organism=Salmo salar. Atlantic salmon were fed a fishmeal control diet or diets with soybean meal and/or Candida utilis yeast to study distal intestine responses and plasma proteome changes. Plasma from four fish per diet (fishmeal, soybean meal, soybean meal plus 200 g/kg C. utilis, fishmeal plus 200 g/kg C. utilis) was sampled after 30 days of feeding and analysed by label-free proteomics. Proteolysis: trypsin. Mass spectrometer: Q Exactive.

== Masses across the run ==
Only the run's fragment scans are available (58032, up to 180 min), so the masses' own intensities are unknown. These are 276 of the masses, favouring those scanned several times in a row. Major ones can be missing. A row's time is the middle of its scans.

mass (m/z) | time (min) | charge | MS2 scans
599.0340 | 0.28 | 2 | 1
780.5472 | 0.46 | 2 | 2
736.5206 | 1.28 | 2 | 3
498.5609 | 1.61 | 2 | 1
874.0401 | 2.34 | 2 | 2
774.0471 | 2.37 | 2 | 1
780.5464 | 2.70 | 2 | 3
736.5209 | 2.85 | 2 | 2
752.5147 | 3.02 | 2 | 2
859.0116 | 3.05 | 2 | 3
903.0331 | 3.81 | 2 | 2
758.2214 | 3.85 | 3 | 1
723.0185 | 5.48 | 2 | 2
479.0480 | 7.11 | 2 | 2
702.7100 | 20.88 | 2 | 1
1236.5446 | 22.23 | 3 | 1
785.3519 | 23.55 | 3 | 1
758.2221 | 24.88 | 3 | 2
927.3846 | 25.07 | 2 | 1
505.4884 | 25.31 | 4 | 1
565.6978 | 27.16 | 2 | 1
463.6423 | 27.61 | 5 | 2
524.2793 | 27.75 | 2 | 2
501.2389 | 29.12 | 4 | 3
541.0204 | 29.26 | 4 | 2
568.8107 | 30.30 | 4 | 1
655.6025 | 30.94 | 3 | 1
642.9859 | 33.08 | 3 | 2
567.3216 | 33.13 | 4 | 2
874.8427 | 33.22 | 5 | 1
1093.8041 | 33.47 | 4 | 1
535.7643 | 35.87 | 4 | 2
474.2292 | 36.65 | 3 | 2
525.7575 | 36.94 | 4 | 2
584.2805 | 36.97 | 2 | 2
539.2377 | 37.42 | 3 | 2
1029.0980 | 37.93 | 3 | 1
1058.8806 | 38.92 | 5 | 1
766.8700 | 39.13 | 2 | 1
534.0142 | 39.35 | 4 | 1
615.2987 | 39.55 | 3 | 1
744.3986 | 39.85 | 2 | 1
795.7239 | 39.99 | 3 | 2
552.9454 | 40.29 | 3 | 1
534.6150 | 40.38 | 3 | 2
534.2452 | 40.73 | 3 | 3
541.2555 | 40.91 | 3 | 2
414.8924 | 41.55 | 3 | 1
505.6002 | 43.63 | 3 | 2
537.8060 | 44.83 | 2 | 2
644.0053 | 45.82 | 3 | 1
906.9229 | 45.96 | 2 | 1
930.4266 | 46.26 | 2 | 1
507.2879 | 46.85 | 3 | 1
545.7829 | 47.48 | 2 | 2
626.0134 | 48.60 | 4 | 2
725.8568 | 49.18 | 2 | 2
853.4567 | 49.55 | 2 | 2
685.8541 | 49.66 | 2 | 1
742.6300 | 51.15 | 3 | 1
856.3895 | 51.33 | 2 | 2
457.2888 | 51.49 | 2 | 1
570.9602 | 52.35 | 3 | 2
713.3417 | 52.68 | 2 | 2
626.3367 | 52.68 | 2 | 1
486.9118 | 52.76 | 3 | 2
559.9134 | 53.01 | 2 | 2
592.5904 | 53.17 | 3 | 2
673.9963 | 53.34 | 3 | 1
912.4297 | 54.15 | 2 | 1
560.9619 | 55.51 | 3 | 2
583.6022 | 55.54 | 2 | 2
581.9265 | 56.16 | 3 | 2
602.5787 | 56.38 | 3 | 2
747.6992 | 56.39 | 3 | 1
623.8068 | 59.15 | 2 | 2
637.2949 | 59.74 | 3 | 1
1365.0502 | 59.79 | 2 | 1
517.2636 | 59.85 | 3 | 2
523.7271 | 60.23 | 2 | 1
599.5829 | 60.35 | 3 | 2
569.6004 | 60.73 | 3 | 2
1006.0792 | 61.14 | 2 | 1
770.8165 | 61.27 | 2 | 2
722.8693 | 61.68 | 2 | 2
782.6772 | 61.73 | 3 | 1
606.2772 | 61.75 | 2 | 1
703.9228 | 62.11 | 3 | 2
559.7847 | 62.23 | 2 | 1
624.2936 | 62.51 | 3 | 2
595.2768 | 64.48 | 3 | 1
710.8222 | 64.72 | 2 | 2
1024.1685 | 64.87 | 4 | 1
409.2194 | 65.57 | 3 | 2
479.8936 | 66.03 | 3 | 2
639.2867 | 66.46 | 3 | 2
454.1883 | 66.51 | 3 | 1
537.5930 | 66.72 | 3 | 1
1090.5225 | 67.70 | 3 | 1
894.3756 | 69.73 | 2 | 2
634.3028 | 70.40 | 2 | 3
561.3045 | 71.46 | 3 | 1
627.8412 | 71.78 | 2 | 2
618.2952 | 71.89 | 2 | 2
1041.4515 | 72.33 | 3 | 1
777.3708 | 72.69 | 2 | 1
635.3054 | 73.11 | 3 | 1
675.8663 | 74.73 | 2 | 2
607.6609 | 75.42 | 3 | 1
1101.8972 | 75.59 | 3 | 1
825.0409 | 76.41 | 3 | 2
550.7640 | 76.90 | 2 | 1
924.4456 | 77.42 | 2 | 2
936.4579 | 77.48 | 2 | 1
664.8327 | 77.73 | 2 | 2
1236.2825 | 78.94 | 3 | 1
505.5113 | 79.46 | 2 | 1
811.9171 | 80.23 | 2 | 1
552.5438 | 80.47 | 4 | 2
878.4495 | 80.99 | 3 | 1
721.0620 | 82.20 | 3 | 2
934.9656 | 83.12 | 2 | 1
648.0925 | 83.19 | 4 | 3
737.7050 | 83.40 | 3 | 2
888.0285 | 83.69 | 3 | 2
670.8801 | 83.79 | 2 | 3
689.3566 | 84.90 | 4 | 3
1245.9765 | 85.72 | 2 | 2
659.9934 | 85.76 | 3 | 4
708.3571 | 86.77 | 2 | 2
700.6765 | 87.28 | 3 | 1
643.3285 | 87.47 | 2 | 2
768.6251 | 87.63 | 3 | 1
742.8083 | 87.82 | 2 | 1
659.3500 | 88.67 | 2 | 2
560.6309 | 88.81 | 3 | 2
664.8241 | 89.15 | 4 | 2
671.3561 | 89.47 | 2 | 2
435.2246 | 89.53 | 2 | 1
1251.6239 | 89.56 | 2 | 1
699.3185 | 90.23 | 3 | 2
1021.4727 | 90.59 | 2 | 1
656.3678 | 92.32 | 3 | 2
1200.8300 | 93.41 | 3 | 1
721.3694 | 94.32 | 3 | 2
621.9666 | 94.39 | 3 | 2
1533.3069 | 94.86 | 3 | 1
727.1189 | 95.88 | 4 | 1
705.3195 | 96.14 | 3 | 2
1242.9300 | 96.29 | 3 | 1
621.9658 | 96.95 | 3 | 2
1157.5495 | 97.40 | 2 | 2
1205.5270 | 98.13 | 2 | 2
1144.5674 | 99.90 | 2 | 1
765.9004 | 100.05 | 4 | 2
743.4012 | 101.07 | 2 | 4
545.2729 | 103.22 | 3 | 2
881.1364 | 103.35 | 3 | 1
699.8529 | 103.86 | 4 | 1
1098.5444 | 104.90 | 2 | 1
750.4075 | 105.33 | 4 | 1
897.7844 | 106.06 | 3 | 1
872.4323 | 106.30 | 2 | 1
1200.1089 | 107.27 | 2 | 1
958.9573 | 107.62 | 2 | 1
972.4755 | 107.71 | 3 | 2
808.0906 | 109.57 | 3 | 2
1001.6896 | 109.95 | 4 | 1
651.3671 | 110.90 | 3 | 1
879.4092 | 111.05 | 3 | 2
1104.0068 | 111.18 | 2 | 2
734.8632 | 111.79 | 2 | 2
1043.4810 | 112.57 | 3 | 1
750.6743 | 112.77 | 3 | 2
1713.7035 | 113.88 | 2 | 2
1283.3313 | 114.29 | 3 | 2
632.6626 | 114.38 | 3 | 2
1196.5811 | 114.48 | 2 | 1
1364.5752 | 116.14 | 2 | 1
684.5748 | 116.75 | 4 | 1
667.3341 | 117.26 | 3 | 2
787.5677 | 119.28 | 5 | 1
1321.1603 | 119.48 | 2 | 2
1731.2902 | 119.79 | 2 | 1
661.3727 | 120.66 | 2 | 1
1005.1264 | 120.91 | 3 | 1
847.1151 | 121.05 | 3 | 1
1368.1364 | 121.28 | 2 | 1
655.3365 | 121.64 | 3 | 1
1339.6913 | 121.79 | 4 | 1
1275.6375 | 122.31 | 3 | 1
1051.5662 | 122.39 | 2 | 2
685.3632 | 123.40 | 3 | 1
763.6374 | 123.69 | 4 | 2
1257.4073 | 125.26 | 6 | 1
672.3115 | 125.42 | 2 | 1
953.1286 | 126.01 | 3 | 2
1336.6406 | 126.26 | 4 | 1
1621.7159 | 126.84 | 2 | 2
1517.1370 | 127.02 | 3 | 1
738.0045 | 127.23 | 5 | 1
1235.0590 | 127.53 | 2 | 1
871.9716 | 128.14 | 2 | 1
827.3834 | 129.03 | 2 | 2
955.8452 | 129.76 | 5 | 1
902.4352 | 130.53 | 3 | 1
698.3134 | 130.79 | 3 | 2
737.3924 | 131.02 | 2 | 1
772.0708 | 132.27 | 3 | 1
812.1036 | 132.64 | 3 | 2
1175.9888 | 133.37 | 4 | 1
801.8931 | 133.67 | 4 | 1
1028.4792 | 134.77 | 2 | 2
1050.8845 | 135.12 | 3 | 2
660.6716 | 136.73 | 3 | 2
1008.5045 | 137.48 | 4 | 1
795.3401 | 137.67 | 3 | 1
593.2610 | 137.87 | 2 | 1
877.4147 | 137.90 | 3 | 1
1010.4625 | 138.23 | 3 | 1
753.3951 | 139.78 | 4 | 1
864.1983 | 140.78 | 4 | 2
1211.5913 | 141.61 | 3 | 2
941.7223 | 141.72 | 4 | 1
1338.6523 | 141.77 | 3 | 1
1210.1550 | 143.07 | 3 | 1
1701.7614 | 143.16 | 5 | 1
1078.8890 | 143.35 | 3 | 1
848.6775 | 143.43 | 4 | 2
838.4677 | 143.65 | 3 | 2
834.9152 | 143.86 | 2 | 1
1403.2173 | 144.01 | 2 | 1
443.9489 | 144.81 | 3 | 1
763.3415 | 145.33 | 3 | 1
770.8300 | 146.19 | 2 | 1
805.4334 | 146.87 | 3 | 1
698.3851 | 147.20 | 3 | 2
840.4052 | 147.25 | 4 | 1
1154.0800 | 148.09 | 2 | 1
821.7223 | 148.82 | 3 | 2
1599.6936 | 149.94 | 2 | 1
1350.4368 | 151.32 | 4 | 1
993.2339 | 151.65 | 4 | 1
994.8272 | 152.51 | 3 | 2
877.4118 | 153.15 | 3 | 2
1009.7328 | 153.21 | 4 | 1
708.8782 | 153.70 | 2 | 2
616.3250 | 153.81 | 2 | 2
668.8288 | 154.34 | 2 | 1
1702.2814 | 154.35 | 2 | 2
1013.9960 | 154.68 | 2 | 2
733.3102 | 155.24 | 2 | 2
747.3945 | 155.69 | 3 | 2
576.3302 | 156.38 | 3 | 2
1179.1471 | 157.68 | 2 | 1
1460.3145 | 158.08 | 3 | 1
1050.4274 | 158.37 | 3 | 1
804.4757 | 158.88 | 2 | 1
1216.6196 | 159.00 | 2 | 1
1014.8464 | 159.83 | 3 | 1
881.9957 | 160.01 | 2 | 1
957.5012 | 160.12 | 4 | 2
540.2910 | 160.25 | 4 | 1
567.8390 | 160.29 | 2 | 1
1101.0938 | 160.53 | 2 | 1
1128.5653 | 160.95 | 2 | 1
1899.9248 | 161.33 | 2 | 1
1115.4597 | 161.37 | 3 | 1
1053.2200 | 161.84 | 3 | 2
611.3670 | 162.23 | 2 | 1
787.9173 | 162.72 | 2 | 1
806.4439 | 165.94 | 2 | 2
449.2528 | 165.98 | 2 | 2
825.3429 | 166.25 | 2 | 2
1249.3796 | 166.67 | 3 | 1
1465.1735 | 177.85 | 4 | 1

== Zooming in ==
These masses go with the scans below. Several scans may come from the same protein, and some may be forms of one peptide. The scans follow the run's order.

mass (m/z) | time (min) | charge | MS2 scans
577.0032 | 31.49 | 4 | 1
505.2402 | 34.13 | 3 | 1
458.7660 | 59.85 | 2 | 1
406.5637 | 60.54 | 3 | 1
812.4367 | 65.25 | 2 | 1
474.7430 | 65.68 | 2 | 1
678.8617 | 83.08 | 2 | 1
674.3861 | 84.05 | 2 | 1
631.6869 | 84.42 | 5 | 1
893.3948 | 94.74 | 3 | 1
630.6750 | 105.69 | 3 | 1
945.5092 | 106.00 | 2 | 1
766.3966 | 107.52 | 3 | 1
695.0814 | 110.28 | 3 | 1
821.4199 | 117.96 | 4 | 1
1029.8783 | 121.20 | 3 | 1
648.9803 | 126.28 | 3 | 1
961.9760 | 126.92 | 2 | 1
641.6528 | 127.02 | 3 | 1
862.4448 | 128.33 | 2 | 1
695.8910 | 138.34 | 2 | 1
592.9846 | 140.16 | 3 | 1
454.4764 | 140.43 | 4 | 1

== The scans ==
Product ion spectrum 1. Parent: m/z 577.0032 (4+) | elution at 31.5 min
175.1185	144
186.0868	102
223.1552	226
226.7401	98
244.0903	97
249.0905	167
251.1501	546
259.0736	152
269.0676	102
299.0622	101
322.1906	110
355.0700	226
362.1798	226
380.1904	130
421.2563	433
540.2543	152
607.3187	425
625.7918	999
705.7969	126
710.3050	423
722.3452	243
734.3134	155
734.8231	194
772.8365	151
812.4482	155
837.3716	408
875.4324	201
Peptide call: HIEQSDQGC[+57.0215]GGGGGKDN[+0.9840]ADVFR
ID confidence: 99%
Source protein: Complement C5 isoform X1 (c5, A0A1S3PRG9)
Peak identities: 175.12 y1 | 186.09 int. QG | 223.16 a2 | 244.09 int. DQ | 251.15 b2 | 322.19 y2 | 362.18 b3-H2O | 380.19 b3 | 421.26 y3 | 540.25 y10²⁺ | 607.32 y5 | 625.79 y13²⁺ | 705.80 y14²⁺ | 710.31 b6 | 722.35 y6 | 734.31 y15²⁺ | 734.82 b15²⁺ | 837.37 y7

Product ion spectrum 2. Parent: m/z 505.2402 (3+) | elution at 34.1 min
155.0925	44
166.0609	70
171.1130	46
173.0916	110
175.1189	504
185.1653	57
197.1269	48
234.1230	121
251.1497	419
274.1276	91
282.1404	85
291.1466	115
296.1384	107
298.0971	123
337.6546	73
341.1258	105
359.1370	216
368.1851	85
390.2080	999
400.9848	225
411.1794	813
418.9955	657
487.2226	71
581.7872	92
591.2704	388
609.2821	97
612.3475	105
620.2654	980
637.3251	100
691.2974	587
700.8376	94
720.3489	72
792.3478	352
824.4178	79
Peptide call: LHC[+57.0215]PTLTADN[+0.9840]SQR
ID confidence: 95%
Source protein: Complement C5 isoform X1 (c5, A0A1S3PRG9)
Peak identities: 173.09 int. TA | 175.12 y1 | 251.15 b2 | 296.14 b5-H2O²⁺ | 298.10 int. HC[+57.0215] | 341.13 int. C[+57.0215]PT-H2O | 359.14 int. C[+57.0215]PT | 390.21 y3 | 411.18 b3 | 487.22 y4-H2O | 591.27 b5-H2O | 609.28 b5 | 620.27 y5 | 691.30 y6 | 792.35 y7

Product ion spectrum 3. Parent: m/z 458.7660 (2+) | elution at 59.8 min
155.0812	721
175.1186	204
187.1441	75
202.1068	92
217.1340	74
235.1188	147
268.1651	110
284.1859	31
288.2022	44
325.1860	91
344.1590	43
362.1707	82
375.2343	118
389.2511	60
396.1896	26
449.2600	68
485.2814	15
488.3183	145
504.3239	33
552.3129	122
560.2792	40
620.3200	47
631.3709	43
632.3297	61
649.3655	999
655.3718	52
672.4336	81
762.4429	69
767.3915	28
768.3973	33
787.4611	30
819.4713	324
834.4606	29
Peptide call: PGLPYTIR
ID confidence: 99%
Source protein: Complement C5 isoform X1 (c5, A0A1S3PRG9)
Peak identities: 155.08 b2 | 175.12 y1 | 268.17 b3 | 288.20 y2 | 325.19 y5²⁺ | 344.16 int. PYT-H2O | 362.17 int. PYT | 389.25 y3 | 552.31 y4 | 649.37 y5 | 762.44 y6 | 819.47 y7

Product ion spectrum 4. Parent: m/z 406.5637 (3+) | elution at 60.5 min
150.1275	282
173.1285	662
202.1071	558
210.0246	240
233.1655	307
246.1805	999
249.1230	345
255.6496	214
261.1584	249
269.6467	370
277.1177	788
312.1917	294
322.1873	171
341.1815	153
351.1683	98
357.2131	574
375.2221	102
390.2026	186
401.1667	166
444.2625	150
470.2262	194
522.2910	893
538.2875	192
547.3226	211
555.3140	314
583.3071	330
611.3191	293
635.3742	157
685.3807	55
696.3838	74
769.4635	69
Peptide call: PKDELIFEVK
ID confidence: 99%
Source protein: Complement C5 isoform X1 (c5, A0A1S3PRG9)
Peak identities: 246.18 y2 | 341.18 b3 | 357.21 y3-H2O | 375.22 y3 | 390.20 int. IFE | 470.23 b4 | 522.29 y4 | 555.31 a5 | 583.31 b5 | 635.37 y5 | 696.38 b6

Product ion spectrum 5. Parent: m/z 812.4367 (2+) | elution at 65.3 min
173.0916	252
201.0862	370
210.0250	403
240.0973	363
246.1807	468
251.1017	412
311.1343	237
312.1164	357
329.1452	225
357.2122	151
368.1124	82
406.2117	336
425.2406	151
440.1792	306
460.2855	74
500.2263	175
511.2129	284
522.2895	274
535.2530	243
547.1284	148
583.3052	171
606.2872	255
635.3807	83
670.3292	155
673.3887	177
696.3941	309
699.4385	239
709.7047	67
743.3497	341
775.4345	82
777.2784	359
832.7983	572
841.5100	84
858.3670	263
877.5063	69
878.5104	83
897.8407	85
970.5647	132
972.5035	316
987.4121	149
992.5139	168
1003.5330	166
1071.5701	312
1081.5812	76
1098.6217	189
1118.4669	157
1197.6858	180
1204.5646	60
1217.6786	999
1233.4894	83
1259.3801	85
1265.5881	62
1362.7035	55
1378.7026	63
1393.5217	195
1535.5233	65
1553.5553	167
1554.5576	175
Compared with scan 4, this peptide measures about 406.19 Da heavier. The peaks in common include that scan's y2, y4 and y5.
Peptide call: DYKPKDELIFEVK
ID confidence: 99%
Source protein: Complement C5 isoform X1 (c5, A0A1S3PRG9)
Peak identities: 246.18 y2 | 251.10 a2 | 357.21 y3-H2O | 522.29 y4 | 583.31 int. PKDEL | 635.38 y5 | 673.39 y11²⁺ | 696.39 int. PKDELI | 877.51 y7 | 992.51 y8 | 1217.68 y10 | 1378.70 b11
Probably co-isolated: EAEQALLQC[+57.0215]C[+57.0215]DMEDHAEC[+57.0215]VK (3+), giving 201.09 b2 | 406.21 y3 | 535.25 y4 | 606.29 y5 | 743.35 y6 | 1118.47 y9 | 1233.49 y10 | 1393.52 y11 | 1553.56 y12

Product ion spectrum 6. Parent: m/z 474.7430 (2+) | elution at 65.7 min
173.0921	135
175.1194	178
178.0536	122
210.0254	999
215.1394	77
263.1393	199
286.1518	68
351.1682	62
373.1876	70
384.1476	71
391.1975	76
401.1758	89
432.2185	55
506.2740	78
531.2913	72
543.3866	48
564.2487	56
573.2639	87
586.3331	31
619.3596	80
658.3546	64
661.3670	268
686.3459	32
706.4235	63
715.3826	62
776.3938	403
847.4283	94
Peptide call: TADERLPF
ID confidence: 99%
Source protein: Complement C5 isoform X1 (c5, A0A1S3PRG9)
Peak identities: 173.09 b2 | 263.14 y2 | 401.18 int. DER | 573.26 b5 | 658.35 a6 | 661.37 y5 | 686.35 b6 | 776.39 y6 | 847.43 y7

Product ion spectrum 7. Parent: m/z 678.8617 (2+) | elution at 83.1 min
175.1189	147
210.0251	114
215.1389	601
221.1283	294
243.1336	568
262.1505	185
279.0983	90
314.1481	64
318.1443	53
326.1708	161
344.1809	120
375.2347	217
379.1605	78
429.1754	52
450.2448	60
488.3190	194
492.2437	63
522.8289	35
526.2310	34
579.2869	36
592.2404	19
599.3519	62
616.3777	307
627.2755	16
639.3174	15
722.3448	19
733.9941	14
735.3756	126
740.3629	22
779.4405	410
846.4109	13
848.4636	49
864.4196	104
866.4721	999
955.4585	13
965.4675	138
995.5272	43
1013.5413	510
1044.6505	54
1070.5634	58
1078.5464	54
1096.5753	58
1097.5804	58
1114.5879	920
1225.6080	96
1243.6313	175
Peptide call: IETFSYQIISR
ID confidence: 99%
Source protein: Complement C5 isoform X1 (c5, A0A1S3PRG9)
Peak identities: 175.12 y1 | 215.14 a2 | 243.13 b2 | 262.15 y2 | 326.17 b3-H2O | 344.18 b3 | 375.23 y3 | 379.16 int. SYQ | 488.32 y4 | 492.24 int. SYQI | 526.23 int. FSYQ | 599.35 y5-NH3 | 616.38 y5 | 779.44 y6 | 848.46 y7-H2O | 866.47 y7 | 965.47 b8-NH3 | 995.53 y8-H2O | 1013.54 y8 | 1078.55 b9-NH3 | 1096.58 y9-H2O | 1097.58 y9-H2O 13C | 1114.59 y9 | 1243.63 y10

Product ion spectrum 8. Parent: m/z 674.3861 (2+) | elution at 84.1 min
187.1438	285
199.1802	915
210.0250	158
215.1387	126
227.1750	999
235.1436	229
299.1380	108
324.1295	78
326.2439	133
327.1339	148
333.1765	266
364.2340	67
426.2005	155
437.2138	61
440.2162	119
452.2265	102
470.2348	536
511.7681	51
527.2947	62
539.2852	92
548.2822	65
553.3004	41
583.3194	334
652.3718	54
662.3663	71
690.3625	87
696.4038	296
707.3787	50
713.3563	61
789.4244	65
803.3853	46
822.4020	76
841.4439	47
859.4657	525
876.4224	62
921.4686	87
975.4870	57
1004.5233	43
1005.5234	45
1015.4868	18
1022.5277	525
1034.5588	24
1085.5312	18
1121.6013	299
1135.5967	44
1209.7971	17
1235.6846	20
Peptide call: LLVYYILHGEK
ID confidence: 99%
Source protein: Complement C5 isoform X1 (c5, A0A1S3PRG9)
Peak identities: 199.18 a2 | 227.18 b2 | 299.14 int. YY-CO | 324.13 int. HGE | 326.24 b3 | 327.13 int. YY | 333.18 y3 | 364.23 int. ILH | 426.20 int. VYY | 437.21 int. LHGE | 440.22 int. YYI | 452.23 y4-H2O | 470.23 y4 | 511.77 y8²⁺ | 527.29 int. YILH | 539.29 int. LVYY | 553.30 int. YYIL | 583.32 y5 | 652.37 b5 | 696.40 y6 | 859.47 y7 | 1004.52 y8-H2O | 1005.52 y8-H2O 13C | 1022.53 y8 | 1121.60 y9

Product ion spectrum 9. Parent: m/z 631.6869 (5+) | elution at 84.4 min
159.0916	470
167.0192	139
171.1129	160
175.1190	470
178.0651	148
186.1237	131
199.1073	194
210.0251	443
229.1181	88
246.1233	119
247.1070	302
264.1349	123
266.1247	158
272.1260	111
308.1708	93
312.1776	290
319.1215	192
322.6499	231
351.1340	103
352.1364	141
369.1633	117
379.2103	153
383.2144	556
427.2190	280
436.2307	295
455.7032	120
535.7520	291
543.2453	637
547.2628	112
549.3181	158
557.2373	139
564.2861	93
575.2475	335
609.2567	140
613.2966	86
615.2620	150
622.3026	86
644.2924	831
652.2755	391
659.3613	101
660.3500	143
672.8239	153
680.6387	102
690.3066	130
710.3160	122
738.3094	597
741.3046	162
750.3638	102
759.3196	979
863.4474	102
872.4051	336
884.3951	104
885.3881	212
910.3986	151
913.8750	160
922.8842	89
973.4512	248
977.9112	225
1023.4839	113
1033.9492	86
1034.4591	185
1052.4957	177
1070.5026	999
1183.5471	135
Peptide call: QYGKDYFC[+57.0215]C[+57.0215]WQGLHQIPTLDTC[+57.0215]AHR
ID confidence: 90%
Source protein: Complement C5 isoform X1 (c5, A0A1S3PRG9)
Peak identities: 159.09 imm W | 171.11 int. GL | 175.12 y1 | 186.12 int. GK | 199.11 int. PT | 229.12 int. LD | 264.13 a2 | 266.12 int. HQ | 272.13 y4²⁺ | 308.17 int. GLH | 312.18 y2 | 322.65 y5²⁺ | 369.16 b6-H2O²⁺ | 379.21 int. LHQ | 383.21 y3 | 427.22 int. PTLD | 436.23 int. QGLH | 535.75 y9²⁺ | 543.25 y4 | 575.25 b5-NH3 | 615.26 b14³⁺ | 644.29 y5 | 738.31 b6-NH3 | 741.30 y6-H2O | 759.32 y6 | 872.41 y7 | 884.40 b7-H2O | 913.88 b14-NH3²⁺ | 973.45 y8 | 977.91 b15-NH3²⁺ | 1033.95 b16-H2O²⁺ | 1034.46 b16-H2O²⁺ 13C | 1052.50 y9-H2O | 1070.50 y9

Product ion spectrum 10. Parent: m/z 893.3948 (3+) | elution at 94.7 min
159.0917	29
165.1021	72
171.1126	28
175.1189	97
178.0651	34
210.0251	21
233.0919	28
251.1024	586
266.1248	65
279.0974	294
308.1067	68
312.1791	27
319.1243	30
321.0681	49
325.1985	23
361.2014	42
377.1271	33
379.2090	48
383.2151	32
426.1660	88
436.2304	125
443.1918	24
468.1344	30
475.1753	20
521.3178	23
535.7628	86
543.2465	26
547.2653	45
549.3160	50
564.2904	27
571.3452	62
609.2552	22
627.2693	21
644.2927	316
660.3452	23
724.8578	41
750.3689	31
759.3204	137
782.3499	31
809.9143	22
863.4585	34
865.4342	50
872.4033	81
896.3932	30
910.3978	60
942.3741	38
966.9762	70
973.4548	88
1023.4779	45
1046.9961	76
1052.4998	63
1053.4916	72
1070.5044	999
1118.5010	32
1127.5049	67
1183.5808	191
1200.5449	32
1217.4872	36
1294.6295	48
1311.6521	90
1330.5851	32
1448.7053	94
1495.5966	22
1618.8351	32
Compared with scan 9, the neutral mass is about 476.24 Da lighter. The peaks in common include scan 9's y3, y4, y5, y6, y7, y8, y9 and y9²⁺.
Peptide call: DYFC[+57.0215]C[+57.0215]WQGLHQIPTLDTC[+57.0215]AHR
ID confidence: 99%
Source protein: Complement C5 isoform X1 (c5, A0A1S3PRG9)
Peak identities: 159.09 imm W | 171.11 int. GL | 175.12 y1 | 251.10 a2 | 266.12 int. HQ | 279.10 b2 | 308.11 int. FC[+57.0215] | 312.18 y2 | 321.07 int. C[+57.0215]C[+57.0215] | 379.21 int. LHQ | 383.22 y3 | 426.17 b3 | 436.23 int. QGLH | 468.13 int. FC[+57.0215]C[+57.0215] | 475.18 int. C[+57.0215]WQ | 535.76 y9²⁺ | 543.25 y4 | 627.27 y5-NH3 | 644.29 y5 | 724.86 y12²⁺ | 759.32 y6 | 809.91 y14²⁺ | 865.43 y15-NH3²⁺ | 872.40 y7 | 966.98 y16²⁺ | 973.45 y8 | 1047.00 y17²⁺ | 1052.50 y9-H2O | 1070.50 y9 | 1118.50 y18-NH3²⁺ | 1183.58 y10 | 1200.54 y19²⁺ | 1294.63 y11-NH3 | 1311.65 y11 | 1448.71 y12 | 1495.60 b11

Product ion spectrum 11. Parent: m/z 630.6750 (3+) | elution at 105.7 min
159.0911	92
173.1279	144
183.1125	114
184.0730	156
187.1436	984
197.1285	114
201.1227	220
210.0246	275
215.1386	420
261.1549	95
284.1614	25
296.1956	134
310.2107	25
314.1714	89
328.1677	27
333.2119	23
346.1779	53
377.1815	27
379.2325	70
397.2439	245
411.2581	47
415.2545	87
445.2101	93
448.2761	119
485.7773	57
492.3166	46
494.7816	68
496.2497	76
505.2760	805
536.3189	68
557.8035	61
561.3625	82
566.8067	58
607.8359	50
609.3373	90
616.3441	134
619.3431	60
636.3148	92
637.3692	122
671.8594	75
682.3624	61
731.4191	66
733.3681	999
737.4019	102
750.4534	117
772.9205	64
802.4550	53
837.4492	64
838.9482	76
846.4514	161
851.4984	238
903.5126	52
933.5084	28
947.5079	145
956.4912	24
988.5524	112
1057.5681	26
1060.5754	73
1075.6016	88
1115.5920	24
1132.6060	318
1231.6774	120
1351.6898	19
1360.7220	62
Peptide call: TLMALEVGSHTLTFTLR
ID confidence: 99%
Source protein: Complement C5 isoform X1 (c5, A0A1S3PRG9)
Peak identities: 187.14 a2 | 197.13 b2-H2O | 215.14 b2 | 314.17 int. ALE | 328.17 b3-H2O | 346.18 b3 | 445.21 int. MALE | 485.78 y8-H2O²⁺ | 494.78 y8²⁺ | 536.32 y4 | 557.80 y10-H2O²⁺ | 566.81 y10²⁺ | 607.84 y11-NH3²⁺ | 616.34 y11²⁺ | 637.37 y5 | 671.86 y12-H2O²⁺ | 737.40 y13²⁺ | 750.45 y6 | 772.92 y14²⁺ | 851.50 y7 | 988.55 y8 | 1057.57 y9-H2O | 1075.60 y9 | 1115.59 y10-NH3 | 1132.61 y10 | 1231.68 y11 | 1360.72 y12

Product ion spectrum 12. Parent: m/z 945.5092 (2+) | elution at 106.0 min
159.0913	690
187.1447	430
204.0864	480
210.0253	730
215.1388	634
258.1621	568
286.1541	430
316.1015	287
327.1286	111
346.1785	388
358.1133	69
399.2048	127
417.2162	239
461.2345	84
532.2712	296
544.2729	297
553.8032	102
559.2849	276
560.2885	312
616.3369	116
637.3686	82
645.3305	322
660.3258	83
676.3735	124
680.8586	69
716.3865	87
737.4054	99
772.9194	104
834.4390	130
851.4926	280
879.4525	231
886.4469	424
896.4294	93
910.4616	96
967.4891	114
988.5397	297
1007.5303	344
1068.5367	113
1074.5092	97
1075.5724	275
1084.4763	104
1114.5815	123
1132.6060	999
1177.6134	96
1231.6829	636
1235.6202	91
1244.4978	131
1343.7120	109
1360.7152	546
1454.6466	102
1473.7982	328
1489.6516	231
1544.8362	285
The same neutral mass as scan 11, at another charge and at about the same time. The peaks in common include scan 11's y7, y8, y10, y11, y11²⁺, y12, y13²⁺ and y14²⁺.
Peptide call: TLMALEVGSHTLTFTLR
ID confidence: 99%
Source protein: Complement C5 isoform X1 (c5, A0A1S3PRG9)
Peak identities: 187.14 a2 | 215.14 b2 | 346.18 b3 | 399.20 b4-H2O | 417.22 b4 | 616.34 y11²⁺ | 637.37 y5 | 680.86 y12²⁺ | 737.41 y13²⁺ | 772.92 y14²⁺ | 851.49 y7 | 988.54 y8 | 1075.57 y9 | 1114.58 y10-H2O | 1132.61 y10 | 1231.68 y11 | 1343.71 y12-NH3 | 1360.72 y12 | 1473.80 y13 | 1544.84 y14

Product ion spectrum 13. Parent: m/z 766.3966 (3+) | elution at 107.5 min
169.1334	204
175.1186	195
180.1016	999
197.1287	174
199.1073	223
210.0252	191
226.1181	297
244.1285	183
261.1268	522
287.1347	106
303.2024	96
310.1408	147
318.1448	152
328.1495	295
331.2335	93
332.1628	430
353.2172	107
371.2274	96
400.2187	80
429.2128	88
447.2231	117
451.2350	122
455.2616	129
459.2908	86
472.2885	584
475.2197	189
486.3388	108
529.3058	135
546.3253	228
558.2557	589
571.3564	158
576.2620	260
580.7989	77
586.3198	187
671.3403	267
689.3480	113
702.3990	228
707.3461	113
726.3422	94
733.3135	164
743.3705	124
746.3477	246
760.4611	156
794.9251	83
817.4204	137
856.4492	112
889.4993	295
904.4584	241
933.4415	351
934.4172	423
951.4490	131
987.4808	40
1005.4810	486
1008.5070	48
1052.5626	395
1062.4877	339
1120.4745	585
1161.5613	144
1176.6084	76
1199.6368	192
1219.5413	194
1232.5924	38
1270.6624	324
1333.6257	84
Peptide call: LQGTGSQAISFTVTSDMVPSIR via the M+2 peak
ID confidence: 90%
Source protein: Complement C5 isoform X1 (c5, A0A1S3PRG9)
Peak identities: 175.12 y1 | 400.22 b4 | 455.26 y4-NH3 | 472.29 y4 | 571.36 y5 | 702.40 y6 | 726.34 b8-NH3 | 743.37 b8 | 817.42 y7 | 856.45 b9 | 904.46 y8 | 987.48 y9-H2O

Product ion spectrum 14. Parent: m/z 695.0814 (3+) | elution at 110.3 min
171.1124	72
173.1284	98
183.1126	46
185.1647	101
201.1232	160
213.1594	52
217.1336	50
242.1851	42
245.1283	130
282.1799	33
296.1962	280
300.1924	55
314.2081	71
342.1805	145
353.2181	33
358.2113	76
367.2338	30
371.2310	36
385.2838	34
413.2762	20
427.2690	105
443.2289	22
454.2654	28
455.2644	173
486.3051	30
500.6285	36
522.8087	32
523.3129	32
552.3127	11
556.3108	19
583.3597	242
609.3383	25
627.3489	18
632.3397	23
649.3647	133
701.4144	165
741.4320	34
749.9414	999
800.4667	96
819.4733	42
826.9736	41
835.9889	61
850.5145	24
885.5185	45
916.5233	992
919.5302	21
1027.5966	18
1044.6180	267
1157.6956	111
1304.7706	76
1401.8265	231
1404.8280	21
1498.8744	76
Compared with scan 3, this peptide measures about 1166.70 Da heavier. Recurring here: that scan's y4, y5 and y7.
Peptide call: LSLVATPPFIKPGLPYTIR
ID confidence: 99%
Source protein: Complement C5 isoform X1 (c5, A0A1S3PRG9)
Peak identities: 171.11 int. VA | 173.13 a2 | 183.11 b2-H2O | 185.16 int. LV-CO | 201.12 b2 | 213.16 int. LV | 217.13 int. PF-CO | 242.19 int. IK | 245.13 int. PF | 282.18 int. SLV-H2O | 296.20 b3-H2O | 300.19 int. SLV | 314.21 b3 | 342.18 int. PPF | 358.21 int. PFI | 371.23 int. SLVA | 413.28 b4 | 443.23 int. TPPF | 455.26 int. PPFI | 486.31 int. PFIK | 522.81 y9²⁺ | 523.31 y9²⁺ 13C | 552.31 y4 | 583.36 int. PPFIK | 632.34 y5-NH3 | 649.36 y5 | 701.41 y12²⁺ | 741.43 y13-NH3²⁺ | 749.94 y13²⁺ | 800.47 y14²⁺ | 819.47 y7 | 826.97 y15-H2O²⁺ | 835.99 y15²⁺ | 885.52 y16²⁺ | 916.52 y8 | 1027.60 y9-NH3 | 1044.62 y9 | 1157.70 y10 | 1304.77 y11 | 1401.83 y12 | 1498.87 y13

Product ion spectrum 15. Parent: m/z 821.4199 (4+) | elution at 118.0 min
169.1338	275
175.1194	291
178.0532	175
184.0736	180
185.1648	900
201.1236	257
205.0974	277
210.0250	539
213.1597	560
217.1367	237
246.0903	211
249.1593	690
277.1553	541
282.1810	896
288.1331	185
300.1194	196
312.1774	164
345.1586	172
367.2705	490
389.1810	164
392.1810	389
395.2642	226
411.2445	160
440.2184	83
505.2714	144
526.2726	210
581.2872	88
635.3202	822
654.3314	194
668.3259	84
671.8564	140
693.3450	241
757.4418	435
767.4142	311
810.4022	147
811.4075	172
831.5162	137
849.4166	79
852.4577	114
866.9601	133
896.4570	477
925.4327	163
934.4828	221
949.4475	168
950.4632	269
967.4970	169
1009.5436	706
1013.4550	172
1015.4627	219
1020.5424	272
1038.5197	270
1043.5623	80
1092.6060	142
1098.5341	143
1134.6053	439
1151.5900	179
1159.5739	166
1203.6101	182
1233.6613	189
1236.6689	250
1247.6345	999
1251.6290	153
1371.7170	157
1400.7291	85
Peptide call: YLYIDLPSDYSGLQVGQHVSIQIYFHAR
ID confidence: 90%
Source protein: Complement C5 isoform X1 (c5, A0A1S3PRG9)
Peak identities: 175.12 y1 | 249.16 a2 | 277.16 b2 | 440.22 b3 | 668.33 b5 | 693.35 y5 | 934.48 y7 | 1020.54 y18²⁺ | 1134.61 y9 | 1159.57 y20²⁺ | 1233.66 y10 | 1251.63 y22²⁺

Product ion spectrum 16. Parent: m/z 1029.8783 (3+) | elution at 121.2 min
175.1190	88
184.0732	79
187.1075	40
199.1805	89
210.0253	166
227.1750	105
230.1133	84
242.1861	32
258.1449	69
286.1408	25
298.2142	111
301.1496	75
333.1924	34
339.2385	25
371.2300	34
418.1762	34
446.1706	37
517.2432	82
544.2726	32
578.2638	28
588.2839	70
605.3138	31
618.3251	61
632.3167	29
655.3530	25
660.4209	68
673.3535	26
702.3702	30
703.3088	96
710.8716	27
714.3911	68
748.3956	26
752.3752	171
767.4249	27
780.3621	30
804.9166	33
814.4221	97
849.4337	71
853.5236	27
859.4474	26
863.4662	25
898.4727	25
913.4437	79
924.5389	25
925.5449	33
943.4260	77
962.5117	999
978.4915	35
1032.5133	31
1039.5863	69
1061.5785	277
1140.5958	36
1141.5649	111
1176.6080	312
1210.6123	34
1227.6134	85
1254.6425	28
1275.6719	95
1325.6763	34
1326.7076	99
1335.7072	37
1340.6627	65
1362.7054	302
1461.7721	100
Peptide call: SGIC[+57.0215]VADPIKVSVTQAVSVDVPLPYSMVR
ID confidence: 99%
Source protein: Complement C5 isoform X1 (c5, A0A1S3PRG9)
Peak identities: 175.12 y1 | 187.11 int. VS | 230.11 int. TQ | 242.19 int. IK | 258.14 b3 | 286.14 int. VAD | 301.15 int. TQA | 339.24 int. PIK | 418.18 b4 | 446.17 int. C[+57.0215]VAD | 517.24 b5 | 578.26 int. PYSMV | 588.28 b6 | 605.31 b12-H2O²⁺ | 703.31 b7 | 752.38 y6 | 804.92 b16-H2O²⁺ | 863.47 b17²⁺ | 898.47 b18-NH3²⁺ | 913.44 b9 | 962.51 y8 | 1061.58 y9 | 1140.60 b11 | 1176.61 y10 | 1210.61 b12-NH3 | 1275.67 y11 | 1326.71 b13 | 1362.71 y12 | 1461.77 y13

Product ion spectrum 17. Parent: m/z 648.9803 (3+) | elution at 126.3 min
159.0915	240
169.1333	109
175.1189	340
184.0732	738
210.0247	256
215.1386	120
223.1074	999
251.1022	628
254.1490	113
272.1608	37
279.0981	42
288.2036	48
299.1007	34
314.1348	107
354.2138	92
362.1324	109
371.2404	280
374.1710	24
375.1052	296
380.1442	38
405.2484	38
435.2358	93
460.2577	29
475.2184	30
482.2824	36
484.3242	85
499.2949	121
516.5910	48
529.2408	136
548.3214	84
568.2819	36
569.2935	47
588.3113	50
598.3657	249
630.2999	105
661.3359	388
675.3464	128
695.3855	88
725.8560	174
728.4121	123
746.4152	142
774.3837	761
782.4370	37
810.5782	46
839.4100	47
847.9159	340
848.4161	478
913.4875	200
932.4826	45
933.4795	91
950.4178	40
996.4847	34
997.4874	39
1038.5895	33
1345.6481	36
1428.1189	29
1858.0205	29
Peptide call: SYFPESWLWEVQPVR plus a sodium ion in place of a proton (+21.982 Da), site not determined
ID confidence: 90%
Source protein: Complement C5 isoform X1 (c5, A0A1S3PRG9)
Peak identities: 159.09 imm W | 175.12 y1 | 223.11 a2 | 251.10 b2 | 314.13 int. PES | 354.21 y3-NH3 | 371.24 y3 | 374.17 int. FPE | 499.29 y4 | 516.59 y12³⁺ | 598.37 y5 | 661.34 y10²⁺ | 725.86 y11²⁺ | 774.38 y12²⁺ | 839.41 y13-NH3²⁺ | 847.92 y13²⁺ | 848.42 y13²⁺ 13C

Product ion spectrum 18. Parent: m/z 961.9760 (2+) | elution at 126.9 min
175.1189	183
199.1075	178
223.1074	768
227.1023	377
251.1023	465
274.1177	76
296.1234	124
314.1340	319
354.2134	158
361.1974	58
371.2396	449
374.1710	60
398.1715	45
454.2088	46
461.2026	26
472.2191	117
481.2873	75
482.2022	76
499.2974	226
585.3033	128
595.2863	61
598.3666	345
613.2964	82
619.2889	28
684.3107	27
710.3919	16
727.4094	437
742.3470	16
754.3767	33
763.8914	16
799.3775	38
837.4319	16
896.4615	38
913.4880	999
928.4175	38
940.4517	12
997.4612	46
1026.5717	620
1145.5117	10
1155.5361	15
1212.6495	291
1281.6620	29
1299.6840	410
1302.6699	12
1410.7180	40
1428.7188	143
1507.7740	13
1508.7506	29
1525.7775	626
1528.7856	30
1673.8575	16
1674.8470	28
Compared with scan 17, this peptide measures about 21.98 Da lighter. Recurring here: scan 17's b2, y1, y3, y4 and y5.
Peptide call: SYFPESWLWEVQPVR
ID confidence: 99%
Source protein: Complement C5 isoform X1 (c5, A0A1S3PRG9)
Peak identities: 175.12 y1 | 199.11 int. PE-CO | 223.11 a2 | 227.10 int. PE | 251.10 b2 | 274.12 int. SW | 296.12 int. PES-H2O | 314.13 int. PES | 354.21 y3-NH3 | 371.24 y3 | 374.17 int. FPE | 398.17 b3 | 461.20 int. FPES | 481.29 y4-H2O | 499.30 y4 | 598.37 y5 | 613.30 int. PESWL | 727.41 y6 | 799.38 int. PESWLW | 896.46 y7-NH3 | 913.49 y7 | 1026.57 y8 | 1212.65 y9 | 1281.66 y10-H2O | 1299.68 y10 | 1410.72 y11-H2O | 1428.72 y11 | 1507.77 y12-H2O | 1508.75 y12-NH3 | 1525.78 y12

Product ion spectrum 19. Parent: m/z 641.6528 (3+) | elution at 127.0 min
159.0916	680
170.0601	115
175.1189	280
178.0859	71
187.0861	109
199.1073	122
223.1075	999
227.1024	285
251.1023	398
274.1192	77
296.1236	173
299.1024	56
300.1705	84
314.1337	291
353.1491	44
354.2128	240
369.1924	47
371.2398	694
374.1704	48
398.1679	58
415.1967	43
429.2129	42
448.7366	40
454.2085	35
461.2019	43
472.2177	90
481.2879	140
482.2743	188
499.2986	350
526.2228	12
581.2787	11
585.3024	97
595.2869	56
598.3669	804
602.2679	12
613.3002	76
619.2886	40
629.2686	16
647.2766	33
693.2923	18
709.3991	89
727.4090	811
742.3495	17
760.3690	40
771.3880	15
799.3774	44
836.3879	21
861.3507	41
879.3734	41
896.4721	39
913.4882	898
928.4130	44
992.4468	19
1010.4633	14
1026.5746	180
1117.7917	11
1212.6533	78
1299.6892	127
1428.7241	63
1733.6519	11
Same neutral mass as scan 18, at another charge and at about the same time. The peaks in common include scan 18's y4, y5, y6, y7, y8, y9, y10 and y11.
Peptide call: SYFPESWLWEVQPVR
ID confidence: 99%
Source protein: Complement C5 isoform X1 (c5, A0A1S3PRG9)
Peak identities: 159.09 imm W | 175.12 y1 | 199.11 int. PE-CO | 223.11 a2 | 227.10 int. PE | 251.10 b2 | 274.12 int. SW | 296.12 int. PES-H2O | 300.17 int. WL | 314.13 int. PES | 354.21 y3-NH3 | 371.24 y3 | 374.17 int. FPE | 398.17 b3 | 415.20 int. WEV | 429.21 int. LWE | 448.74 y7-NH3²⁺ | 461.20 int. FPES | 481.29 y4-H2O | 482.27 y4-NH3 | 499.30 y4 | 598.37 y5 | 613.30 int. PESWL | 693.29 b6-H2O | 709.40 y6-H2O | 727.41 y6 | 799.38 int. PESWLW | 879.37 b7-H2O | 913.49 y7 | 992.45 b8-H2O | 1010.46 b8 | 1026.57 y8 | 1212.65 y9 | 1299.69 y10 | 1428.72 y11

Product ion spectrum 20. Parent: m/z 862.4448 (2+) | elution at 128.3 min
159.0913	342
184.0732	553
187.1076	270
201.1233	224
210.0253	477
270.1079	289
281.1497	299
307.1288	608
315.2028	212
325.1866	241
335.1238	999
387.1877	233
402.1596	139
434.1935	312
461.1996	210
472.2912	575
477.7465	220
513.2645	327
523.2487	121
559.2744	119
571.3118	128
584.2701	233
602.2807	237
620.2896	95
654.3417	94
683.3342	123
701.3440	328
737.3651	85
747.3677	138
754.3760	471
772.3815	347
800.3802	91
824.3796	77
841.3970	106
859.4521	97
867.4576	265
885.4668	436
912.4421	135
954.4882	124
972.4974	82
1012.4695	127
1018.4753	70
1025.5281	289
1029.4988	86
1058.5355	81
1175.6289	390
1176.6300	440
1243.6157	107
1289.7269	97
Peptide call: TGQDSLVALSAIDTAVY
ID confidence: 90%
Source protein: Complement C5 isoform X1 (c5, A0A1S3PRG9)
Peak identities: 270.11 b3-NH3 | 281.15 y2 | 387.19 int. SAID | 402.16 b4 | 584.27 b6-H2O | 602.28 b6 | 683.33 b7-H2O | 701.34 b7 | 754.38 b8-H2O | 772.38 b8 | 867.46 b9-H2O | 885.47 b9 | 954.49 b10-H2O | 972.50 b10 | 1025.53 b11-H2O

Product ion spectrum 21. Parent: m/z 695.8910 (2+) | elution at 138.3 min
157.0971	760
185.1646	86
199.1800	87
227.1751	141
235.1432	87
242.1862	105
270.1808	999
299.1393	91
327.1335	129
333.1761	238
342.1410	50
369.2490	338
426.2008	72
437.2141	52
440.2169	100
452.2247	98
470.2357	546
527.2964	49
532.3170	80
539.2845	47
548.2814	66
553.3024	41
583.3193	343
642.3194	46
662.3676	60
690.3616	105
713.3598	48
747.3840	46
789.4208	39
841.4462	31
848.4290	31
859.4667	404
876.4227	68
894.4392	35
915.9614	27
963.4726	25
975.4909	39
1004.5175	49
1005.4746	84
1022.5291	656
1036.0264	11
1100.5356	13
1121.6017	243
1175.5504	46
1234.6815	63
Compared with scan 8, this peptide measures about 43.01 Da heavier. The peaks in common include that scan's y3, y4, y5, y7, y8 and y9. Shifted by that mass: that scan's b2 to 270.18, b3 to 369.25.
Peptide call: [+43.0058]-LLVYYILHGEK
ID confidence: 90%
Source protein: Complement C5 isoform X1 (c5, A0A1S3PRG9)
Peak identities: 157.10 b1 | 199.18 int. IL-CO | 227.18 int. IL | 242.19 a2 | 270.18 b2 | 299.14 int. YY-CO | 327.13 int. YY | 333.18 y3 | 369.25 b3 | 426.20 int. VYY | 437.21 int. LHGE | 440.22 int. YYI | 452.22 y4-H2O | 470.24 y4 | 527.30 int. YILH | 532.32 b4 | 539.28 int. LVYY | 553.30 int. YYIL | 583.32 y5 | 859.47 y7 | 1004.52 y8-H2O | 1022.53 y8 | 1121.60 y9 | 1234.68 y10

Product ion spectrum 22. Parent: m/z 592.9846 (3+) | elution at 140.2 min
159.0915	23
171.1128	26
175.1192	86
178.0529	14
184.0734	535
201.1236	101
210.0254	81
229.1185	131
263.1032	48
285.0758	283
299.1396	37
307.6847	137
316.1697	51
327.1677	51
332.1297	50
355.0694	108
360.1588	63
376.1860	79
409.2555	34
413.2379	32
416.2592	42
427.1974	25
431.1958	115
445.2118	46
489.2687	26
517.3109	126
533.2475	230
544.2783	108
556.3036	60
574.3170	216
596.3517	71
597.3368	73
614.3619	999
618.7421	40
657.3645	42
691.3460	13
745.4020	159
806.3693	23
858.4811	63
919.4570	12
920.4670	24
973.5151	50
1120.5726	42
Peptide call: VEMAILFDLMPTQIR
ID confidence: 99%
Source protein: Complement C5 isoform X1 (c5, A0A1S3PRG9)
Peak identities: 175.12 y1 | 201.12 a2 | 229.12 b2 | 263.10 int. FD | 307.68 y5²⁺ | 316.17 int. MAI | 327.17 int. PTQ | 332.13 int. EMA | 360.16 b3 | 376.19 int. LFD | 416.26 y3 | 431.20 b4 | 445.21 int. EMAI | 489.27 int. ILFD | 517.31 y4 | 544.28 b5 | 596.35 y5-H2O | 597.34 y5-NH3 | 614.36 y5 | 657.36 b6 | 745.40 y6 | 858.48 y7 | 919.46 b8 | 973.52 y8 | 1120.57 y9

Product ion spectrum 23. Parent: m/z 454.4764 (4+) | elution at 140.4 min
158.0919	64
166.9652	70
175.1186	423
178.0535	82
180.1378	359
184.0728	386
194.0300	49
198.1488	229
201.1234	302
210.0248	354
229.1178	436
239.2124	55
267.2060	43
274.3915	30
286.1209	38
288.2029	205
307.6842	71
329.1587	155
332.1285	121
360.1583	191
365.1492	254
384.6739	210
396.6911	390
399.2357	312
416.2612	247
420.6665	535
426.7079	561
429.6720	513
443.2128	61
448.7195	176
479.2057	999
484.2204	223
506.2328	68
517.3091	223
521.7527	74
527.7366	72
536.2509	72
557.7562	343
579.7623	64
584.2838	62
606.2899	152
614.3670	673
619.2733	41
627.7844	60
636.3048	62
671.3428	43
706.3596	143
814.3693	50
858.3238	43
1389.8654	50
Relative to scan 22, this peptide measures about 37.94 Da heavier. Recurring here: that scan's b2, b3, y1, y3, y4, y5 and y5²⁺.
Peptide call: VEMAILFDLMPTQIR and a calcium ion in place of two protons (+37.947 Da), position not fixed by the fragments
ID confidence: 90%
Source protein: Complement C5 isoform X1 (c5, A0A1S3PRG9)
Peak identities: 158.09 y1-NH3 | 175.12 y1 | 201.12 a2 | 229.12 b2 | 288.20 y2 | 307.68 y5²⁺ | 332.13 int. EMA | 360.16 b3 | 399.24 y3-NH3 | 416.26 y3 | 506.23 y8²⁺ | 517.31 y4 | 579.76 y9²⁺ | 614.37 y5 | 636.30 y10²⁺

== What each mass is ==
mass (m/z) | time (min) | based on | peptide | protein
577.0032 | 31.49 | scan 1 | HIEQSDQGC[+57.0215]GGGGGKDN[+0.9840]ADVFR | Complement C5 isoform X1 (A0A1S3PRG9)
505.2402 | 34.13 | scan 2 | LHC[+57.0215]PTLTADN[+0.9840]SQR | Complement C5 isoform X1 (A0A1S3PRG9)
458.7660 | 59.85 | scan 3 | PGLPYTIR | Complement C5 isoform X1 (A0A1S3PRG9)
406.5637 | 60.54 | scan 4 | PKDELIFEVK | Complement C5 isoform X1 (A0A1S3PRG9)
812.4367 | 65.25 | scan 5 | DYKPKDELIFEVK | Complement C5 isoform X1 (A0A1S3PRG9)
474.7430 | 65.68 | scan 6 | TADERLPF | Complement C5 isoform X1 (A0A1S3PRG9)
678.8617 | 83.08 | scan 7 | IETFSYQIISR | Complement C5 isoform X1 (A0A1S3PRG9)
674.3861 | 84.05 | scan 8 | LLVYYILHGEK | Complement C5 isoform X1 (A0A1S3PRG9)
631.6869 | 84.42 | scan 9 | QYGKDYFC[+57.0215]C[+57.0215]WQGLHQIPTLDTC[+57.0215]AHR | Complement C5 isoform X1 (A0A1S3PRG9)
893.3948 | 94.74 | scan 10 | DYFC[+57.0215]C[+57.0215]WQGLHQIPTLDTC[+57.0215]AHR | Complement C5 isoform X1 (A0A1S3PRG9)
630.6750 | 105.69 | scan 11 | TLMALEVGSHTLTFTLR | Complement C5 isoform X1 (A0A1S3PRG9)
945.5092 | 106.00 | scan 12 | TLMALEVGSHTLTFTLR | Complement C5 isoform X1 (A0A1S3PRG9)
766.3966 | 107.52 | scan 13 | LQGTGSQAISFTVTSDMVPSIR via the M+2 peak | Complement C5 isoform X1 (A0A1S3PRG9)
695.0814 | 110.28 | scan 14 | LSLVATPPFIKPGLPYTIR | Complement C5 isoform X1 (A0A1S3PRG9)
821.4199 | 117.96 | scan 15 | YLYIDLPSDYSGLQVGQHVSIQIYFHAR | Complement C5 isoform X1 (A0A1S3PRG9)
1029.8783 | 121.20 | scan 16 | SGIC[+57.0215]VADPIKVSVTQAVSVDVPLPYSMVR | Complement C5 isoform X1 (A0A1S3PRG9)
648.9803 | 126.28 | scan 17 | SYFPESWLWEVQPVR + a sodium ion in place of a proton (+21.982 Da) (site open) | Complement C5 isoform X1 (A0A1S3PRG9)
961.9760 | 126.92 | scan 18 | SYFPESWLWEVQPVR | Complement C5 isoform X1 (A0A1S3PRG9)
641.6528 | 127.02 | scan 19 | SYFPESWLWEVQPVR | Complement C5 isoform X1 (A0A1S3PRG9)
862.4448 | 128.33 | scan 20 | TGQDSLVALSAIDTAVY | Complement C5 isoform X1 (A0A1S3PRG9)
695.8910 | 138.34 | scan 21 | [+43.0058]-LLVYYILHGEK | Complement C5 isoform X1 (A0A1S3PRG9)
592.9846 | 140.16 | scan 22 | VEMAILFDLMPTQIR | Complement C5 isoform X1 (A0A1S3PRG9)
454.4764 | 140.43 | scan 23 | VEMAILFDLMPTQIR and a calcium ion in place of two protons (+37.947 Da), position not fixed by the fragments | Complement C5 isoform X1 (A0A1S3PRG9)

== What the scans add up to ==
- Scans 1, 2, 3, 4, 5, 6, 7, 8, 9, 10, 11, 12, 13, 14, 15, 16, 17, 18, 19, 20, 21, 22 and 23: 18 peptides of Complement C5 isoform X1 (c5, A0A1S3PRG9). These scans cover residues 352-370, 403-415, 441-448, 468-495, 500-510, 522-554, 585-614, 630-651, 694-718, 759-788, 819-847 and 912-928 of its 1692 residues.